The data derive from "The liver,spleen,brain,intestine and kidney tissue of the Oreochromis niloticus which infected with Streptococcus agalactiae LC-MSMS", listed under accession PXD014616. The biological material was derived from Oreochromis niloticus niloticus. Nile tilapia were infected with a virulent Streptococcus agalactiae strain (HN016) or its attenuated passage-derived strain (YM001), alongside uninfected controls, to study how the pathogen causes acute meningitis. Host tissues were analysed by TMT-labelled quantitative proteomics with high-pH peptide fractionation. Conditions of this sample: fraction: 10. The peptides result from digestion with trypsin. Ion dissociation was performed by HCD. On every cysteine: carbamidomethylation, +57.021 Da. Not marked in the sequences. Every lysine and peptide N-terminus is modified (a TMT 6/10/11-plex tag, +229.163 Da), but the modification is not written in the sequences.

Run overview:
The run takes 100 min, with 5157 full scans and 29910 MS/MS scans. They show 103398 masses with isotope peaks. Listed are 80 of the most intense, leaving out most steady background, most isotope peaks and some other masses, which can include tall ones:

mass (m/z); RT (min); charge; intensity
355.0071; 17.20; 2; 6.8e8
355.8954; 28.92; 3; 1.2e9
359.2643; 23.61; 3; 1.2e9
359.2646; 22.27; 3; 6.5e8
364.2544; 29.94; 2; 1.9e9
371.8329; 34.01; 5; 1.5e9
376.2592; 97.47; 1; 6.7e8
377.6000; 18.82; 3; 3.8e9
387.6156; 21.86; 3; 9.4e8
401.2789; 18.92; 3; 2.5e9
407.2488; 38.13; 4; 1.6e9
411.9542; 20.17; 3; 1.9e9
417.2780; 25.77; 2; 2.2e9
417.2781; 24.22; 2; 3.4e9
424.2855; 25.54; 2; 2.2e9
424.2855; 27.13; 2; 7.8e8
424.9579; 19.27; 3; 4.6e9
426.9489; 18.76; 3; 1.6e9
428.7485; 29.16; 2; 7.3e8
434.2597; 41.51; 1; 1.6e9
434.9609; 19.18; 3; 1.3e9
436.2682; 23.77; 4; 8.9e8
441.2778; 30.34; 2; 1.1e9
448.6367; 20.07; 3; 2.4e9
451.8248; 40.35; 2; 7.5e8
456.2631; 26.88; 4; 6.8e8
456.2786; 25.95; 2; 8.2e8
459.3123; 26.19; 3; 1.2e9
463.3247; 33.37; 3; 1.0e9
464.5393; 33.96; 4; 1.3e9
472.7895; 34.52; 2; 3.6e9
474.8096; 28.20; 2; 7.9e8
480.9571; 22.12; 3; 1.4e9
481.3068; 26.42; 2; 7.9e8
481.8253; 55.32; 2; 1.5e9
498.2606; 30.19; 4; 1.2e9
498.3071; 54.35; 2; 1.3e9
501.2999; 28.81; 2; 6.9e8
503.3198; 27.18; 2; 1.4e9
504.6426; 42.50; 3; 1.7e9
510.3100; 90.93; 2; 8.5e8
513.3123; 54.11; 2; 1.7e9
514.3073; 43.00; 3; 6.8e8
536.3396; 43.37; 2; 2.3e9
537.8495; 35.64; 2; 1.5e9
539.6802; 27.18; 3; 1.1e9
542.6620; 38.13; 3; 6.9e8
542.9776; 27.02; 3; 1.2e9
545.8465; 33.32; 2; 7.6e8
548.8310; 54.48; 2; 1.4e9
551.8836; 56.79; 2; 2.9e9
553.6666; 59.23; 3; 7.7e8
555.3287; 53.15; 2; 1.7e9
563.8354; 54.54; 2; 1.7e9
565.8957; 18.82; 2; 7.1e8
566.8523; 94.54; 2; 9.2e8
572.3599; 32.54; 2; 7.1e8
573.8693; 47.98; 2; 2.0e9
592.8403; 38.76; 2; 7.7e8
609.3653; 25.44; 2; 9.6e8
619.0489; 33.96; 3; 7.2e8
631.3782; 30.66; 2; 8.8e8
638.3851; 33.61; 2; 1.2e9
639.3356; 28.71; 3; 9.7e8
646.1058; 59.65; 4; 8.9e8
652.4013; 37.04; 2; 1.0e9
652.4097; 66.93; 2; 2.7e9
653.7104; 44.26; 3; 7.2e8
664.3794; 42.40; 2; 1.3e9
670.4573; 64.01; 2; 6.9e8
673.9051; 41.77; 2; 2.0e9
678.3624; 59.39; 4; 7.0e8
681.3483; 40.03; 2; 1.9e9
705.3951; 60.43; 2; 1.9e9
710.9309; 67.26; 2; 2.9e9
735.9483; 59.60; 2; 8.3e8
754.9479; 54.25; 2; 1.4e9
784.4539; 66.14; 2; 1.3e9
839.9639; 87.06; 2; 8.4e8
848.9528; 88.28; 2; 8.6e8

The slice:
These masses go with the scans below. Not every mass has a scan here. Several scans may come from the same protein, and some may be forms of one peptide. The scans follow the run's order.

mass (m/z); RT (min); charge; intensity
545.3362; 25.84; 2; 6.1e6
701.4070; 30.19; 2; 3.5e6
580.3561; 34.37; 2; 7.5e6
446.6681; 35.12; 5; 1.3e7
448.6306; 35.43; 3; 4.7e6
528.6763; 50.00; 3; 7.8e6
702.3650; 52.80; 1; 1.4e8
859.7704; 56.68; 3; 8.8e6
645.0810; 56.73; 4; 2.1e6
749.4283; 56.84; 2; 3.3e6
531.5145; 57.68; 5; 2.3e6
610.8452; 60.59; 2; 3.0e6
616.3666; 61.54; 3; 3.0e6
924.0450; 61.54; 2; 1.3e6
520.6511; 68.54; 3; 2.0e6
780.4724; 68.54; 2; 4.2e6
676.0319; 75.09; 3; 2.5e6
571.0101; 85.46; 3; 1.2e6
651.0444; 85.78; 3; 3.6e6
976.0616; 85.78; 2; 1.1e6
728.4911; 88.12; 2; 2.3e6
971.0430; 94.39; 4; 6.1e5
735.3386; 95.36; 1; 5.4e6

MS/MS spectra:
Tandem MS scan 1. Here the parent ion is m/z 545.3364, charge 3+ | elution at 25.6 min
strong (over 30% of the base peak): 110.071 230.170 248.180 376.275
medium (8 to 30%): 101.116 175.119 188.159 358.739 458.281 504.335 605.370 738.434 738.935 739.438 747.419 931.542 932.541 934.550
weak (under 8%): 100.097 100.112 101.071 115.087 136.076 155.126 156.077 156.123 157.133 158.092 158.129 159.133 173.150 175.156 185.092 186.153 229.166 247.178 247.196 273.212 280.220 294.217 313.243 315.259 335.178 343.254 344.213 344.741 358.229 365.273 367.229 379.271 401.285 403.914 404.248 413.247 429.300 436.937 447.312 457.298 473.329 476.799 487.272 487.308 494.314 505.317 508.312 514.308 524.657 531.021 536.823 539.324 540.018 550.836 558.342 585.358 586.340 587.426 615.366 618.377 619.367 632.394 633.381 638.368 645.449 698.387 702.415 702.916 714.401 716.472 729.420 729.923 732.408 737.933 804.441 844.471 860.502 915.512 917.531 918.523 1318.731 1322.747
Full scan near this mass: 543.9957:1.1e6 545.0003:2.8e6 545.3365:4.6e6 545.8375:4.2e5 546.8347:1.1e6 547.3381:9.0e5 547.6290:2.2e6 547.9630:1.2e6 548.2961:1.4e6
Sequence: KEIGENQK with an M+1 precursor
Chance of being right: 90%
Peak labels:
Imm-Q	101.071
tag ion	230.170
b1 2+	294.217
b2 2+	358.739
y1	376.275
y2-NH3	487.308
y2	504.335
b5 2+	508.312
prec-NH3 3+	539.324
b1	587.426
y3	618.377
b2	716.472
y4	747.419
y5	804.441
y6	917.531

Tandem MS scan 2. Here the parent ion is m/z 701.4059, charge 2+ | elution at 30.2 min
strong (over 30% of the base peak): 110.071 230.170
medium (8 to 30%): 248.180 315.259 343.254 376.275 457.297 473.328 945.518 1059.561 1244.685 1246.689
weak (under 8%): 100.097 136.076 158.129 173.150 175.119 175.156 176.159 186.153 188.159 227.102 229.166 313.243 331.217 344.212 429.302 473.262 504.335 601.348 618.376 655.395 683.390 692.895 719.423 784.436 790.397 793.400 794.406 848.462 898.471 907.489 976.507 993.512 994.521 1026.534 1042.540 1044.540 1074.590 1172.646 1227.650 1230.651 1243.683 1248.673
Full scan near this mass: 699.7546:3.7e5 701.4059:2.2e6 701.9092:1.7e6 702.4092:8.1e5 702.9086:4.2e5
Sequence: INPETNQK
Chance of being right: 99%
Peak labels:
tag ion	230.170
a1	315.259
b1	343.254
y1	376.275
a2	429.302
b2	457.297
y6 2+	473.262
y2	504.335
y3-NH3	601.348
y3	618.376
a4	655.395
b4	683.390
prec-NH3 2+	692.895
y4	719.423
b5	784.436
y5	848.462
y6	945.518
b7	1026.534
y7-NH3	1042.540
y7	1059.561

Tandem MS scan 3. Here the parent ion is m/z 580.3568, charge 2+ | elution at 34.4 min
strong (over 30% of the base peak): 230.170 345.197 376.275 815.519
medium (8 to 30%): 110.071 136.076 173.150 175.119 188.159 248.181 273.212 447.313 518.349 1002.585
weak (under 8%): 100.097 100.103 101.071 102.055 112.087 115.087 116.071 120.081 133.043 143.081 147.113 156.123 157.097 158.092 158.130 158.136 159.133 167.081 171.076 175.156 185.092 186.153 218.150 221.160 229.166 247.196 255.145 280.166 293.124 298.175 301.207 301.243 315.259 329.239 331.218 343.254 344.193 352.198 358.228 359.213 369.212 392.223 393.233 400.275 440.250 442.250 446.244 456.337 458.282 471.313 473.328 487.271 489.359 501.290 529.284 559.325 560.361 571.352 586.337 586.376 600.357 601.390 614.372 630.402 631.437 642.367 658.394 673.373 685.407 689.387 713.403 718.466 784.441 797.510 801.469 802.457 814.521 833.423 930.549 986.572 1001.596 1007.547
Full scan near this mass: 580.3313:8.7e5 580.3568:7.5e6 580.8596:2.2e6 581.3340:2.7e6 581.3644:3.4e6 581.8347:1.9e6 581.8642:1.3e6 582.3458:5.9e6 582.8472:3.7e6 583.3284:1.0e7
Sequence: DPSLAAK
Chance of being right: 99%
Peak labels:
tag ion	230.170
int PSL-H2O	280.166
int PSL	298.175
b1	345.197
int PSLA	369.212
y1	376.275
int PSLAA	440.250
b2	442.250
y2	447.313
a3	501.290
y3	518.349
b3	529.284
prec-H2O 2+	571.352
a4	614.372
y4	631.437
b4	642.367
a5	685.407
b5	713.403
y5	718.466
b6	784.441
y6-H2O	797.510
y6	815.519

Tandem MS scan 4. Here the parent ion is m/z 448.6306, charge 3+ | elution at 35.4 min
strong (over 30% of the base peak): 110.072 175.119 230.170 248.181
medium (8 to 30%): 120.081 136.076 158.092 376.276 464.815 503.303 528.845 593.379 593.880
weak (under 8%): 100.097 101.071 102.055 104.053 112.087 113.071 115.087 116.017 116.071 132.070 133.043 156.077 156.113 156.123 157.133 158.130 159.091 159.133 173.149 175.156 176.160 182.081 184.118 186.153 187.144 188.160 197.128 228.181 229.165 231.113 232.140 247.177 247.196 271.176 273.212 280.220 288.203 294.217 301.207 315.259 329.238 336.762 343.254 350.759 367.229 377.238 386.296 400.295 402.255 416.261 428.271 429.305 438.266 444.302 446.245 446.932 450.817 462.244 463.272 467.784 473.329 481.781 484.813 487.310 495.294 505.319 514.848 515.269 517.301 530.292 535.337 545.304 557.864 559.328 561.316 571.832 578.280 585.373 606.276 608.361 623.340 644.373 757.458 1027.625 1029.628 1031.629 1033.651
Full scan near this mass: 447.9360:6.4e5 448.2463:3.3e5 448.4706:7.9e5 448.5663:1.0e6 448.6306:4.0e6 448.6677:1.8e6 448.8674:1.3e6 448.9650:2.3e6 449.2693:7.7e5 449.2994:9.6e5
Sequence: KIVEQIR
Chance of being right: 75%
Alternative assignments: KLVEQLR, 10%
Peak labels, assuming the first:
Imm-Q	101.071
Imm-E	102.055
Imm-R-NH3	112.087
y1-NH3	158.092
y1	175.119
tag ion	230.170
y2-NH3	271.176
y2	288.203
b1 2+	294.217
b2 2+	350.759
b3 2+	400.295
y3	416.261
b4 2+	464.815
b5 2+	528.845
y4	545.304
y5	644.373
y6	757.458

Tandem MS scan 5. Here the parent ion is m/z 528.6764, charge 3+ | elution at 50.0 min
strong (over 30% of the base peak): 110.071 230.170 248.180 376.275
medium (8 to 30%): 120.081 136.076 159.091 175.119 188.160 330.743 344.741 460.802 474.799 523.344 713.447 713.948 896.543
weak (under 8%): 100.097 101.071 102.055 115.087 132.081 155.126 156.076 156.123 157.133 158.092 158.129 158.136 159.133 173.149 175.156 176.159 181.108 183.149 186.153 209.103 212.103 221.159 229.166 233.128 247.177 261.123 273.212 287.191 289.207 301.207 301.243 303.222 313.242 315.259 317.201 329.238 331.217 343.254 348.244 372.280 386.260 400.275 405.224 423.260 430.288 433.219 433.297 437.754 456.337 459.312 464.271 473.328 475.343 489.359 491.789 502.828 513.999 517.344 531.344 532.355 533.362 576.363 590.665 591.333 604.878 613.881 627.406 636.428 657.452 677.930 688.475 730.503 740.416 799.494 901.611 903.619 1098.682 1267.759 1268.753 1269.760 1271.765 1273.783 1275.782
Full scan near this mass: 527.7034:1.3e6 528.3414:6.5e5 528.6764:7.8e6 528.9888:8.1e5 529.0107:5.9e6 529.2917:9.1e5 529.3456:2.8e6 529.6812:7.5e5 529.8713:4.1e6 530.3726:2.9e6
Sequence: TKPYLFK
Chance of being right: 99%
Peak labels:
Imm-F	120.081
Imm-Y	136.076
tag ion	230.170
a1	303.222
b1	331.217
b2 2+	344.741
y1	376.275
b4 2+	474.799
y2	523.344
b5 2+	531.344
b6 2+	604.878
y6 2+	627.406
y3	636.428
b2	688.475
y4	799.494
y5	896.543

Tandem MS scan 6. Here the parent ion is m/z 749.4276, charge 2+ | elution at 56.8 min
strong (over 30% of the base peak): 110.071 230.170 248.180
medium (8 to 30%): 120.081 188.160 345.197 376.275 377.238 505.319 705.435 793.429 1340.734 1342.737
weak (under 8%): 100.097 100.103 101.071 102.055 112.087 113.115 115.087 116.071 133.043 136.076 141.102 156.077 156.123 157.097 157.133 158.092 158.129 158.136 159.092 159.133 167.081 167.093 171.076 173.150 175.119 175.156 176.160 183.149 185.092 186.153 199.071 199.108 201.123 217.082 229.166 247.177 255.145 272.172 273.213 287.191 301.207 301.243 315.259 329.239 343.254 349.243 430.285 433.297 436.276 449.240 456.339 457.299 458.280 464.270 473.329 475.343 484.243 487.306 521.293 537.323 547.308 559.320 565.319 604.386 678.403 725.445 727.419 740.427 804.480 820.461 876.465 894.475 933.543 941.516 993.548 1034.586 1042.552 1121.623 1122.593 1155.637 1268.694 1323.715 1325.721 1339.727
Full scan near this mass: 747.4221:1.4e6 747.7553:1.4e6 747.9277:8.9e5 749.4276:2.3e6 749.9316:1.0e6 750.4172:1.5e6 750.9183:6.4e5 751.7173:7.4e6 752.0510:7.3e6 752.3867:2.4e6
Sequence: FSTLDTVEK
Chance of being right: 99%
Peak labels:
Imm-E	102.055
Imm-F	120.081
tag ion	230.170
a1	349.243
y1	376.275
b1	377.238
a2	436.276
b2	464.270
y2-H2O	487.306
y2	505.319
a3	537.323
b3-H2O	547.308
b3	565.319
y3	604.386
b4	678.403
y4	705.435
prec-H2O 2+	740.427
b5	793.429
y5	820.461
b6-H2O	876.465
b6	894.475
y6	933.543
b7	993.548
y7	1034.586
y8	1121.623
b8	1122.593

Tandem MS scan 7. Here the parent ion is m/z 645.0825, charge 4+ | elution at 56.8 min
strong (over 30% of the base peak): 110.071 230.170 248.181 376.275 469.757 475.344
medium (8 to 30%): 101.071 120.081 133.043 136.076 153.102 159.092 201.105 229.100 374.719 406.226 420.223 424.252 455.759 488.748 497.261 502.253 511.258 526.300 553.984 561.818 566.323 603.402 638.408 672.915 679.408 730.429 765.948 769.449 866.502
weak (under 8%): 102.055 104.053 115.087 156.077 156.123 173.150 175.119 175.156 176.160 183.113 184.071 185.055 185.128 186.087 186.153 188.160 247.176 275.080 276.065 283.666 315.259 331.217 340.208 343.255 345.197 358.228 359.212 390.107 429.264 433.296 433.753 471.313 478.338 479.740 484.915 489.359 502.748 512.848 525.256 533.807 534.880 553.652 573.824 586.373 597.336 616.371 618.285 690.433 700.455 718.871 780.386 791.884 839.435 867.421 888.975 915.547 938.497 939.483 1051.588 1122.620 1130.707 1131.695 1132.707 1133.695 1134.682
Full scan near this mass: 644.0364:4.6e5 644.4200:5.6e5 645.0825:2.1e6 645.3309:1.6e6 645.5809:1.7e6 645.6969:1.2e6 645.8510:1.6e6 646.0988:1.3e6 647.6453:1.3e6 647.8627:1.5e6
Sequence: QAHLCVLAANCDEPMYVK
Chance of being right: 99%
Peak labels:
Imm-Q	101.071
Imm-E	102.055
Imm-M	104.053
Imm-H	110.071
Imm-C(cam)	133.043
Imm-Y	136.076
int LA	185.128
int AN	186.087
int PM-CO	201.105
int PM	229.100
tag ion	230.170
int NC	275.080
int CD	276.065
b3 2+	283.666
b4 2+	340.208
b1	358.228
y1	376.275
int NCD	390.107
b5 2+	420.223
b2	429.264
y5 2+	433.753
b6 2+	469.757
y2	475.344
b7 2+	526.300
b8 2+	561.818
b3	566.323
b9 2+	597.336
y3	638.408
b4	679.408
y4	769.449
b12 2+	791.884
b5	839.435
y5	866.502
b6	938.497
b7	1051.588
b8	1122.620

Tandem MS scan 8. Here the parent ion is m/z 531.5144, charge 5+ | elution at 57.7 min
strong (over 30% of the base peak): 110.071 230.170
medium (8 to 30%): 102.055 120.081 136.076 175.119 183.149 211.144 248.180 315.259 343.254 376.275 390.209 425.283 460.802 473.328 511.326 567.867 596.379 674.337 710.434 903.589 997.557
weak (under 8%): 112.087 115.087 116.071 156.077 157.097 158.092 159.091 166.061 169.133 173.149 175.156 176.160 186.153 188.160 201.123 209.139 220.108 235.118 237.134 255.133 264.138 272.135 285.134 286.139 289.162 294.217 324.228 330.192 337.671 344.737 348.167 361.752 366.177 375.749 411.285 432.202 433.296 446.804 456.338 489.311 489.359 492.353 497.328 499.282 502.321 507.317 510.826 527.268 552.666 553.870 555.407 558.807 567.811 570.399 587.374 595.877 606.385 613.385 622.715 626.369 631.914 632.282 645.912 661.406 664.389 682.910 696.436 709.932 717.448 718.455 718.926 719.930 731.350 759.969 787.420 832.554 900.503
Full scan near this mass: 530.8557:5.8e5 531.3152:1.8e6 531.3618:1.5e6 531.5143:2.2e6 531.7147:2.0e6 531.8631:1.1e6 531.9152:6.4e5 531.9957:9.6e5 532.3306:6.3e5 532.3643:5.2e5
Sequence: KYVATLGVEVHPLIFHTNR with an M+1 precursor
Chance of being right: 99%
Peak labels:
Imm-E	102.055
Imm-H	110.071
Imm-R-NH3	112.087
Imm-F	120.081
Imm-Y	136.076
int GV	157.097
y1-NH3	158.092
y1	175.119
int PL-CO	183.149
int VH-CO	209.139
int PL	211.144
tag ion	230.170
int HP	235.118
int VH	237.134
y4-H2O 2+	255.133
y4 2+	264.138
y2-NH3	272.135
int FH	285.134
int GVE	286.139
y2	289.162
b1 2+	294.217
int PLI	324.228
y5 2+	337.671
int EVH-H2O	348.167
int EVH	366.177
b2 2+	375.749
y3	390.209
b3 2+	425.283
b4 2+	460.802
y8 2+	499.282
b5-H2O 2+	502.321
b5 2+	511.326
y4	527.268
b11 3+	552.666
y9-H2O 2+	558.807
y9 2+	567.811
b6 2+	567.867
b7-H2O 2+	587.374
b7 2+	596.379
b13 3+	622.715
b8 2+	645.912
y5	674.337
b9 2+	710.434
b10 2+	759.969
y6	787.420
y7	900.503
y8	997.557

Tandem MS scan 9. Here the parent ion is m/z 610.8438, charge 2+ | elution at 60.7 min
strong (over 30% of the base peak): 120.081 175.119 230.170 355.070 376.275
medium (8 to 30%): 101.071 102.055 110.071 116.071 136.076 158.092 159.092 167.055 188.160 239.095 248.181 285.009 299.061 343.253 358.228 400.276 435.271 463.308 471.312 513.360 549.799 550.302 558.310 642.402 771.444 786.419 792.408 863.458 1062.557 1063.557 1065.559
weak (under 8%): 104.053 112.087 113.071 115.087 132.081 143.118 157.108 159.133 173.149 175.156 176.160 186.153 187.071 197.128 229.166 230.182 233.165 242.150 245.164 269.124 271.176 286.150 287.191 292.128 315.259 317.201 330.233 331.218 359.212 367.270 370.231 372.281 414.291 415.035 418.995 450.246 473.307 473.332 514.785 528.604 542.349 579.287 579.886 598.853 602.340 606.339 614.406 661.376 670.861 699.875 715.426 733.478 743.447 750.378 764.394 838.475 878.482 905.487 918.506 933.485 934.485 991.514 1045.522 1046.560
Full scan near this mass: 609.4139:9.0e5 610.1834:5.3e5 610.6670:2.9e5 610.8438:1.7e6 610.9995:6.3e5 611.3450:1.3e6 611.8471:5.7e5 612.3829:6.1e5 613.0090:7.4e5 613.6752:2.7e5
Sequence: QLAEDFLR
Chance of being right: 85%
Alternative assignments: other, 15%
Peak labels:
Imm-Q	101.071
Imm-E	102.055
Imm-R-NH3	112.087
Imm-F	120.081
y1-H2O	157.108
y1-NH3	158.092
y1	175.119
tag ion	230.170
y2-NH3	271.176
a1	330.233
b1	358.228
y3	435.271
b2	471.312
b3	542.349
y4	550.302
y6	750.378
b5	786.419
y7	863.458
a6	905.487
b6	933.485

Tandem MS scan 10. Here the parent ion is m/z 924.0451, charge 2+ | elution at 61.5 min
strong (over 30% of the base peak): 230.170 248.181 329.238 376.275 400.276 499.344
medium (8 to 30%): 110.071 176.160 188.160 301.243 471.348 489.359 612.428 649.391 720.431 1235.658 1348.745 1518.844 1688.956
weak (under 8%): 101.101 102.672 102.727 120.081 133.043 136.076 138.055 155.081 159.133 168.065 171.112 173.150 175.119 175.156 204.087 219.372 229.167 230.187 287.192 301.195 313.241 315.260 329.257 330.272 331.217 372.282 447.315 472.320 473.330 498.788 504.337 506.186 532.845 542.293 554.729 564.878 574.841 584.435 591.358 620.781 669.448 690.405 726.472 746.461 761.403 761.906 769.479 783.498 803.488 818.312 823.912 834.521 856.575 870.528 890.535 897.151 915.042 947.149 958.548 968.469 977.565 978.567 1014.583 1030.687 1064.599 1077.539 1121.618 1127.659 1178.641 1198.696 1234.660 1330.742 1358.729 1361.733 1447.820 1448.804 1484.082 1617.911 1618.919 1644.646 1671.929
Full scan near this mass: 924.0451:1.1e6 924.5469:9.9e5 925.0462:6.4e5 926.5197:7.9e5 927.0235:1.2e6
Sequence: VAVIGGGSSGLACIK
Chance of being right: 99%
Peak labels:
Imm-C(cam)	133.043
int AV	171.112
tag ion	230.170
a1	301.243
b1	329.238
a2	372.282
y1	376.275
b2	400.276
a3	471.348
y2	489.359
b3	499.344
a4	584.435
b4	612.428
y3	649.391
b5	669.448
y4	720.431
b6	726.472
b7	783.498
b8	870.528
y6	890.535
prec-H2O 2+	915.042
y7	977.565
y7 isotope	978.567
b10	1014.583
y8	1064.599
y9	1121.618
b11	1127.659
y10	1178.641
b12	1198.696
y11	1235.658
y12-H2O	1330.742
y12	1348.745
b13	1358.729
y13	1447.820
y14	1518.844

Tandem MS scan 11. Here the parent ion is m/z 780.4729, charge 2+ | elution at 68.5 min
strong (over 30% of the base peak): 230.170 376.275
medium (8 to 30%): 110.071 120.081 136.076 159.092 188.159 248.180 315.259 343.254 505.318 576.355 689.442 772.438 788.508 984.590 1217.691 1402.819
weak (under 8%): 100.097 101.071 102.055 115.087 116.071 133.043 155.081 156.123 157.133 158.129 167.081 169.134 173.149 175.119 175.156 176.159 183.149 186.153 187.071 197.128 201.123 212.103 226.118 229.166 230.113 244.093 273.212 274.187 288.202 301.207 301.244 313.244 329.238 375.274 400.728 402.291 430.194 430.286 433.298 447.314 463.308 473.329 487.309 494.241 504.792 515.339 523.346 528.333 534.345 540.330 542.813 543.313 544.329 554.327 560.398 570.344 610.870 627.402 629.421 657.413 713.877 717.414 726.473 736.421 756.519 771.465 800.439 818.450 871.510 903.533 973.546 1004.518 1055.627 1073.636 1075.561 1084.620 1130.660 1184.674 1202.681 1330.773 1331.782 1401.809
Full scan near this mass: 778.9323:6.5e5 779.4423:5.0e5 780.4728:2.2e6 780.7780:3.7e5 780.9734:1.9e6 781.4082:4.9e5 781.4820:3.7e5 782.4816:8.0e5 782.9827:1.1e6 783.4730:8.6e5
Sequence: ISGGLDVLAEK
Chance of being right: 99%
Peak labels:
Imm-E	102.055
tag ion	230.170
a1	315.259
b1	343.254
y1	376.275
a2	402.291
b2	430.286
b3	487.309
y2	505.318
b4	544.329
y3	576.355
a5	629.421
b5	657.413
y4	689.442
prec-H2O 2+	771.465
b6	772.438
y5	788.508
b7	871.510
y6	903.533
b8	984.590
b9	1055.627
y8	1073.636
y9	1130.660
b10	1184.674
y10	1217.691

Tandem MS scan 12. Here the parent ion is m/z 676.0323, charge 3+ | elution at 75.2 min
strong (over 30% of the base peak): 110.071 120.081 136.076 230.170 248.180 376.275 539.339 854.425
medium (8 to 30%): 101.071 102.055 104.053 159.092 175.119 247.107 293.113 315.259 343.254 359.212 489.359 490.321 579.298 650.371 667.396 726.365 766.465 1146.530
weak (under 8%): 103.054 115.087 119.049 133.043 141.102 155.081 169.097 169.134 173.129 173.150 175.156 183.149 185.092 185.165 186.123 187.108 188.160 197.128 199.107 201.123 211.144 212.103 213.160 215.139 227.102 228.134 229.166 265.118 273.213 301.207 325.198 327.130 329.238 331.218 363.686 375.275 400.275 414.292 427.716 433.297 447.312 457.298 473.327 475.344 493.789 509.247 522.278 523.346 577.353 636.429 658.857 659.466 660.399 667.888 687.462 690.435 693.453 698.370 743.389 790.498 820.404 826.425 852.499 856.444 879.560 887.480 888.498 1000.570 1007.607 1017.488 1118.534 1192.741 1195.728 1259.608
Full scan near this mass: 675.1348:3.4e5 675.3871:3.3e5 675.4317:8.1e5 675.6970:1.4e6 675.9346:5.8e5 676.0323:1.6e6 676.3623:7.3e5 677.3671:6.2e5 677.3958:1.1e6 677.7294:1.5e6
Sequence: EYGFQYELVQYK with an M+1 precursor
Chance of being right: 99%
Peak labels:
Imm-Q	101.071
Imm-E	102.055
Imm-F	120.081
Imm-Y	136.076
int LV-CO	185.165
int LV	213.160
int VQ	228.134
tag ion	230.170
int YE-CO	265.118
int YE	293.113
a1	331.218
b1	359.212
y1	376.275
b2	522.278
y2	539.339
b3	579.298
y3	667.396
a4	698.370
b4	726.365
y4	766.465
a5	826.425
b5	854.425
b6	1017.488
a7	1118.534
b7	1146.530
b8	1259.608

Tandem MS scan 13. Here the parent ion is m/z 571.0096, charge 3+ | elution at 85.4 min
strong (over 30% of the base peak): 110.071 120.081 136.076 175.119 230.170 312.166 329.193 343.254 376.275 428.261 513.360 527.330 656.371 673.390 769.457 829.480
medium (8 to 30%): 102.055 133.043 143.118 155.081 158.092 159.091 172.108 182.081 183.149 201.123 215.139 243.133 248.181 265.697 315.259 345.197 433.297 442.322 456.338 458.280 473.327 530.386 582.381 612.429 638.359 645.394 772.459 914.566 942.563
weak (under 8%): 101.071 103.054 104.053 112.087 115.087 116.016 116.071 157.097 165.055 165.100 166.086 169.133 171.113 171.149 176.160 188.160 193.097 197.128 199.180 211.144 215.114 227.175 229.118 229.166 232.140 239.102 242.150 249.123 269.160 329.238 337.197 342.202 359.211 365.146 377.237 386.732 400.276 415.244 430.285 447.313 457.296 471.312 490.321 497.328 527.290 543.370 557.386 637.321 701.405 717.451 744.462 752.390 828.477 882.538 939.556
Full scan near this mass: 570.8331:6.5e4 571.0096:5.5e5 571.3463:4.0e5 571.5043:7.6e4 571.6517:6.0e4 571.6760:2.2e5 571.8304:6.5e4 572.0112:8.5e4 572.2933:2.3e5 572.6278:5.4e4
Sequence: LLGCVGLLEVVPGR
Chance of being right: 99%
Peak labels:
Imm-E	102.055
Imm-R-NH3	112.087
Imm-C(cam)	133.043
int LG-CO	143.118
int PG	155.081
int VG	157.097
y1-NH3	158.092
y3 2+	165.100
int VP-CO	169.133
int LG	171.113
y1	175.119
int VP	197.128
int LL-CO	199.180
int EV-CO	201.123
y2-NH3	215.114
int LE-CO	215.139
int LL	227.175
int EV	229.118
tag ion	230.170
y2	232.140
int LE	243.133
y3-NH3	312.166
a1	315.259
y3	329.193
int LEV	342.202
b1	343.254
y4	428.261
b2	456.338
b3	513.360
y5	527.330
y6-H2O	638.359
a4	645.394
y6	656.371
b4	673.390
a5	744.462
y7	769.457
b5	772.459
b6	829.480
y8	882.538
a7	914.566
y9	939.556
b7	942.563

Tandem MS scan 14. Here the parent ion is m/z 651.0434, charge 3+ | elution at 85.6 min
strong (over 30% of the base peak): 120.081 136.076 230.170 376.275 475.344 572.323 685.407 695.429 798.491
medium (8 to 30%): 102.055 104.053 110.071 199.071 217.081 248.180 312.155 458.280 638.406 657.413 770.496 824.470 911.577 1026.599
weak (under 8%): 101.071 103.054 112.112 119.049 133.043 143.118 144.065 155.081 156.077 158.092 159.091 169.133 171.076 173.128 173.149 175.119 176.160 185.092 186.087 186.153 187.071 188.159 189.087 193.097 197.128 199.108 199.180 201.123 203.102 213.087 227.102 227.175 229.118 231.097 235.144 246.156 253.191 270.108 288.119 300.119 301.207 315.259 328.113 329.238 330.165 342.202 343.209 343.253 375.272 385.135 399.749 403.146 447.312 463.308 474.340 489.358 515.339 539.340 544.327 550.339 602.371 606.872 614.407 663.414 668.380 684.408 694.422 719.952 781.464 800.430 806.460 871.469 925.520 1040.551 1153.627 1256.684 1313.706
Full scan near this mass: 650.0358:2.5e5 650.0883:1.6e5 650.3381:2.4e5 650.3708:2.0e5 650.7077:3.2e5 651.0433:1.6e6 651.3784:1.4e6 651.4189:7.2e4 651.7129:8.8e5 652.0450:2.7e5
Sequence: LDNLLLDTEGYVK
Chance of being right: 99%
Peak labels:
Imm-E	102.055
Imm-Y	136.076
int EG	187.071
int DT-CO	189.087
int DT-H2O	199.071
int LL-CO	199.180
int LD-CO	201.123
int TE-CO	203.102
int TE-H2O	213.087
int DT	217.081
int LL	227.175
int LD	229.118
tag ion	230.170
int TE	231.097
int TEG-H2O	270.108
int TEG	288.119
int LDT-H2O	312.155
a1	315.259
int LDT	330.165
int LLD	342.202
b1	343.253
y1	376.275
int DTEG	403.146
b2	458.280
y2	475.344
a3	544.327
b3	572.323
y3	638.406
a4	657.413
b4-NH3	668.380
b4	685.407
y4	695.429
a5	770.496
b5-NH3	781.464
b5	798.491
y5-H2O	806.460
y5	824.470
b6	911.577
y6	925.520
b7	1026.599
y7	1040.551
y8	1153.627
b9	1256.684
b10	1313.706

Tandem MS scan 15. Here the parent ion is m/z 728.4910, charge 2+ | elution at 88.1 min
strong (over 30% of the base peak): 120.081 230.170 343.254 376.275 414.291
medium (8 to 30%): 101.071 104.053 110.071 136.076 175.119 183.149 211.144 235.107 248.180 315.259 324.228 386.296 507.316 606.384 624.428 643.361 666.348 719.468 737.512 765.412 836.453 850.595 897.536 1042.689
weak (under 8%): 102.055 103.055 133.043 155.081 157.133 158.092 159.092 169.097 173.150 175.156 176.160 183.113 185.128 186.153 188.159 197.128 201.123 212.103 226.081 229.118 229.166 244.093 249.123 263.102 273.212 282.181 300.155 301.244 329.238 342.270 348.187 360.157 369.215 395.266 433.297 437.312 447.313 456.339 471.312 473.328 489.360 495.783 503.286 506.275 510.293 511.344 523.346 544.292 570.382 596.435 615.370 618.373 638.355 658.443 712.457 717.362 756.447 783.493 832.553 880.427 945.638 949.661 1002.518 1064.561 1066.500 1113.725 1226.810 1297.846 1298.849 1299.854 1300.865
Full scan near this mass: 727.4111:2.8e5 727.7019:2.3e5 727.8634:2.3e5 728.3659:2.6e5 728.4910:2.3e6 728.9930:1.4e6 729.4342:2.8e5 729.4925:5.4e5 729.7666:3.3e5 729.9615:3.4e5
Sequence: LAPLLLVMK
Chance of being right: 99%
Peak labels:
Imm-M	104.053
tag ion	230.170
int APL	282.181
a1	315.259
int PLL	324.228
b1	343.254
y1	376.275
a2	386.296
int APLL	395.266
b2	414.291
int PLLL	437.312
y2	507.316
b3	511.344
a4	596.435
y3	606.384
b4	624.428
y4	719.468
b5	737.512
y5	832.553
b6	850.595
y6	945.638
b7	949.661
y7	1042.689
y8	1113.725

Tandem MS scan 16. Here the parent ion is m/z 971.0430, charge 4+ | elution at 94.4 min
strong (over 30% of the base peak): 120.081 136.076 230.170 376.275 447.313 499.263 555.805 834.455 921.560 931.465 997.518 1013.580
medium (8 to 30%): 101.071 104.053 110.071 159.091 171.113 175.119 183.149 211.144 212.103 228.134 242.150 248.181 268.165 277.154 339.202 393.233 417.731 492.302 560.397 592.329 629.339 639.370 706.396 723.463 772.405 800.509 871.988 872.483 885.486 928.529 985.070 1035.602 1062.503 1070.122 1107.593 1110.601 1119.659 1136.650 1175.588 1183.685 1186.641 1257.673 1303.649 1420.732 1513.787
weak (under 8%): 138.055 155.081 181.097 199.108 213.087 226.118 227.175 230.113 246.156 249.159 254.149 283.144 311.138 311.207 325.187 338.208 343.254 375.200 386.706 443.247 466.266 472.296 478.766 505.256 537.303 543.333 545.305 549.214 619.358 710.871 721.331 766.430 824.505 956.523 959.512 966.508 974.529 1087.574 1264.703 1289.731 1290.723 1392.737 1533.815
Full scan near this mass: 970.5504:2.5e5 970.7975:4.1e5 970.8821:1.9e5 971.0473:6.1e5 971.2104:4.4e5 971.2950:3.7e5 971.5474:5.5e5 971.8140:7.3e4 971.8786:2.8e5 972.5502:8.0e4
Sequence: YVFPPELERPTLAIIGLVQPLGAIMPISEMQAR with an M+2 precursor
Chance of being right: 99%
Peak labels:
Imm-Q	101.071
Imm-M	104.053
Imm-F	120.081
Imm-Y	136.076
y1	175.119
tag ion	230.170
int LGA	242.150
y2	246.156
int PLG	268.165
int VQP	325.187
int QPL	339.202
b1	393.233
b2	492.302
y4	505.256
b3	639.370
y6	721.331
b13 2+	871.988
y32 4+	872.483
b14 2+	928.529
y8	931.465
b15 2+	985.070
b16 2+	1013.580
y9	1062.503
b17 2+	1070.122
b18 2+	1119.659
y10	1175.588
b19 2+	1183.685
b8-H2O	1186.641
y12	1303.649
y14	1513.787

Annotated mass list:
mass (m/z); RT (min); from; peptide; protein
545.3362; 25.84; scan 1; KEIGENQK with an M+1 precursor; UGGT1
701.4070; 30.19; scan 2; INPETNQK; map2k6
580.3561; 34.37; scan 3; DPSLAAK; RAN
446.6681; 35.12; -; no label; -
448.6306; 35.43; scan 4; KIVEQIR (I or L uncertain); DDX17
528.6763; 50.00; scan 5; TKPYLFK; UGGT1
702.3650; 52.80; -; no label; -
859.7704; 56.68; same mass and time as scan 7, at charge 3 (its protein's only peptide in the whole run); QAHLCVLAANCDEPMYVK; rps12 (rests on one peptide)
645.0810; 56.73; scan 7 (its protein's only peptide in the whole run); QAHLCVLAANCDEPMYVK; rps12 (rests on one peptide)
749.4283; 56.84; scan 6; FSTLDTVEK; UGGT1
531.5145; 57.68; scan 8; KYVATLGVEVHPLIFHTNR with an M+1 precursor; RAN
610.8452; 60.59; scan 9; QLAEDFLR; DDX17
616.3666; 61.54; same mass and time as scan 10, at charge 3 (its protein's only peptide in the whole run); VAVIGGGSSGLACIK; Flavin-containing monooxygenase (A0A669D1D8) (rests on one peptide)
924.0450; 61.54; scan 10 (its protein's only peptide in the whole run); VAVIGGGSSGLACIK; Flavin-containing monooxygenase (A0A669D1D8) (rests on one peptide)
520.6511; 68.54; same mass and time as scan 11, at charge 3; ISGGLDVLAEK; ANP32B
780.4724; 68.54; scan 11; ISGGLDVLAEK; ANP32B
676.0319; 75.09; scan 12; EYGFQYELVQYK with an M+1 precursor; UGGT1
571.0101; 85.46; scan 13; LLGCVGLLEVVPGR; PKN1
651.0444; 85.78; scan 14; LDNLLLDTEGYVK; PKN1
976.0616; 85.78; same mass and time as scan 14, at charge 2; LDNLLLDTEGYVK; PKN1
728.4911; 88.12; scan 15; LAPLLLVMK; UGGT1
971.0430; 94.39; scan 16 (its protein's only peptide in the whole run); YVFPPELERPTLAIIGLVQPLGAIMPISEMQAR with an M+2 precursor; Flavin-containing monooxygenase (A0A669D1D8) (rests on one peptide)
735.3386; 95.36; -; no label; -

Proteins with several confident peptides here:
- Scans 1, 5, 6, 12 and 15: 5 peptides of UDP-glucose ceramide glucosyltransferase-like 1 (UGGT1, I3IY77). These scans cover residues 179-185, 376-383, 728-736, 1025-1033 and 1332-1343 of its 1582 residues.
- Scans 3 and 8: 2 peptides of GTP-binding nuclear protein Ran (RAN, A0A669B7I7). These scans cover residues 82-100 and 234-240 of its 260 residues.
- Scans 4 and 9: 2 peptides of RNA helicase (DDX17, A0A669CHN2). These scans cover residues 278-284 and 302-309 of its 652 residues.
- Scans 10 and 16: 2 peptides of Flavin-containing monooxygenase (LOC106096475, A0A669D1D8). These scans cover residues 10-24 and 359-391 of its 560 residues.
- Scans 13 and 14: 2 peptides of protein kinase C (PKN1, I3JMW7). These scans cover residues 345-358 and 757-769 of its 956 residues.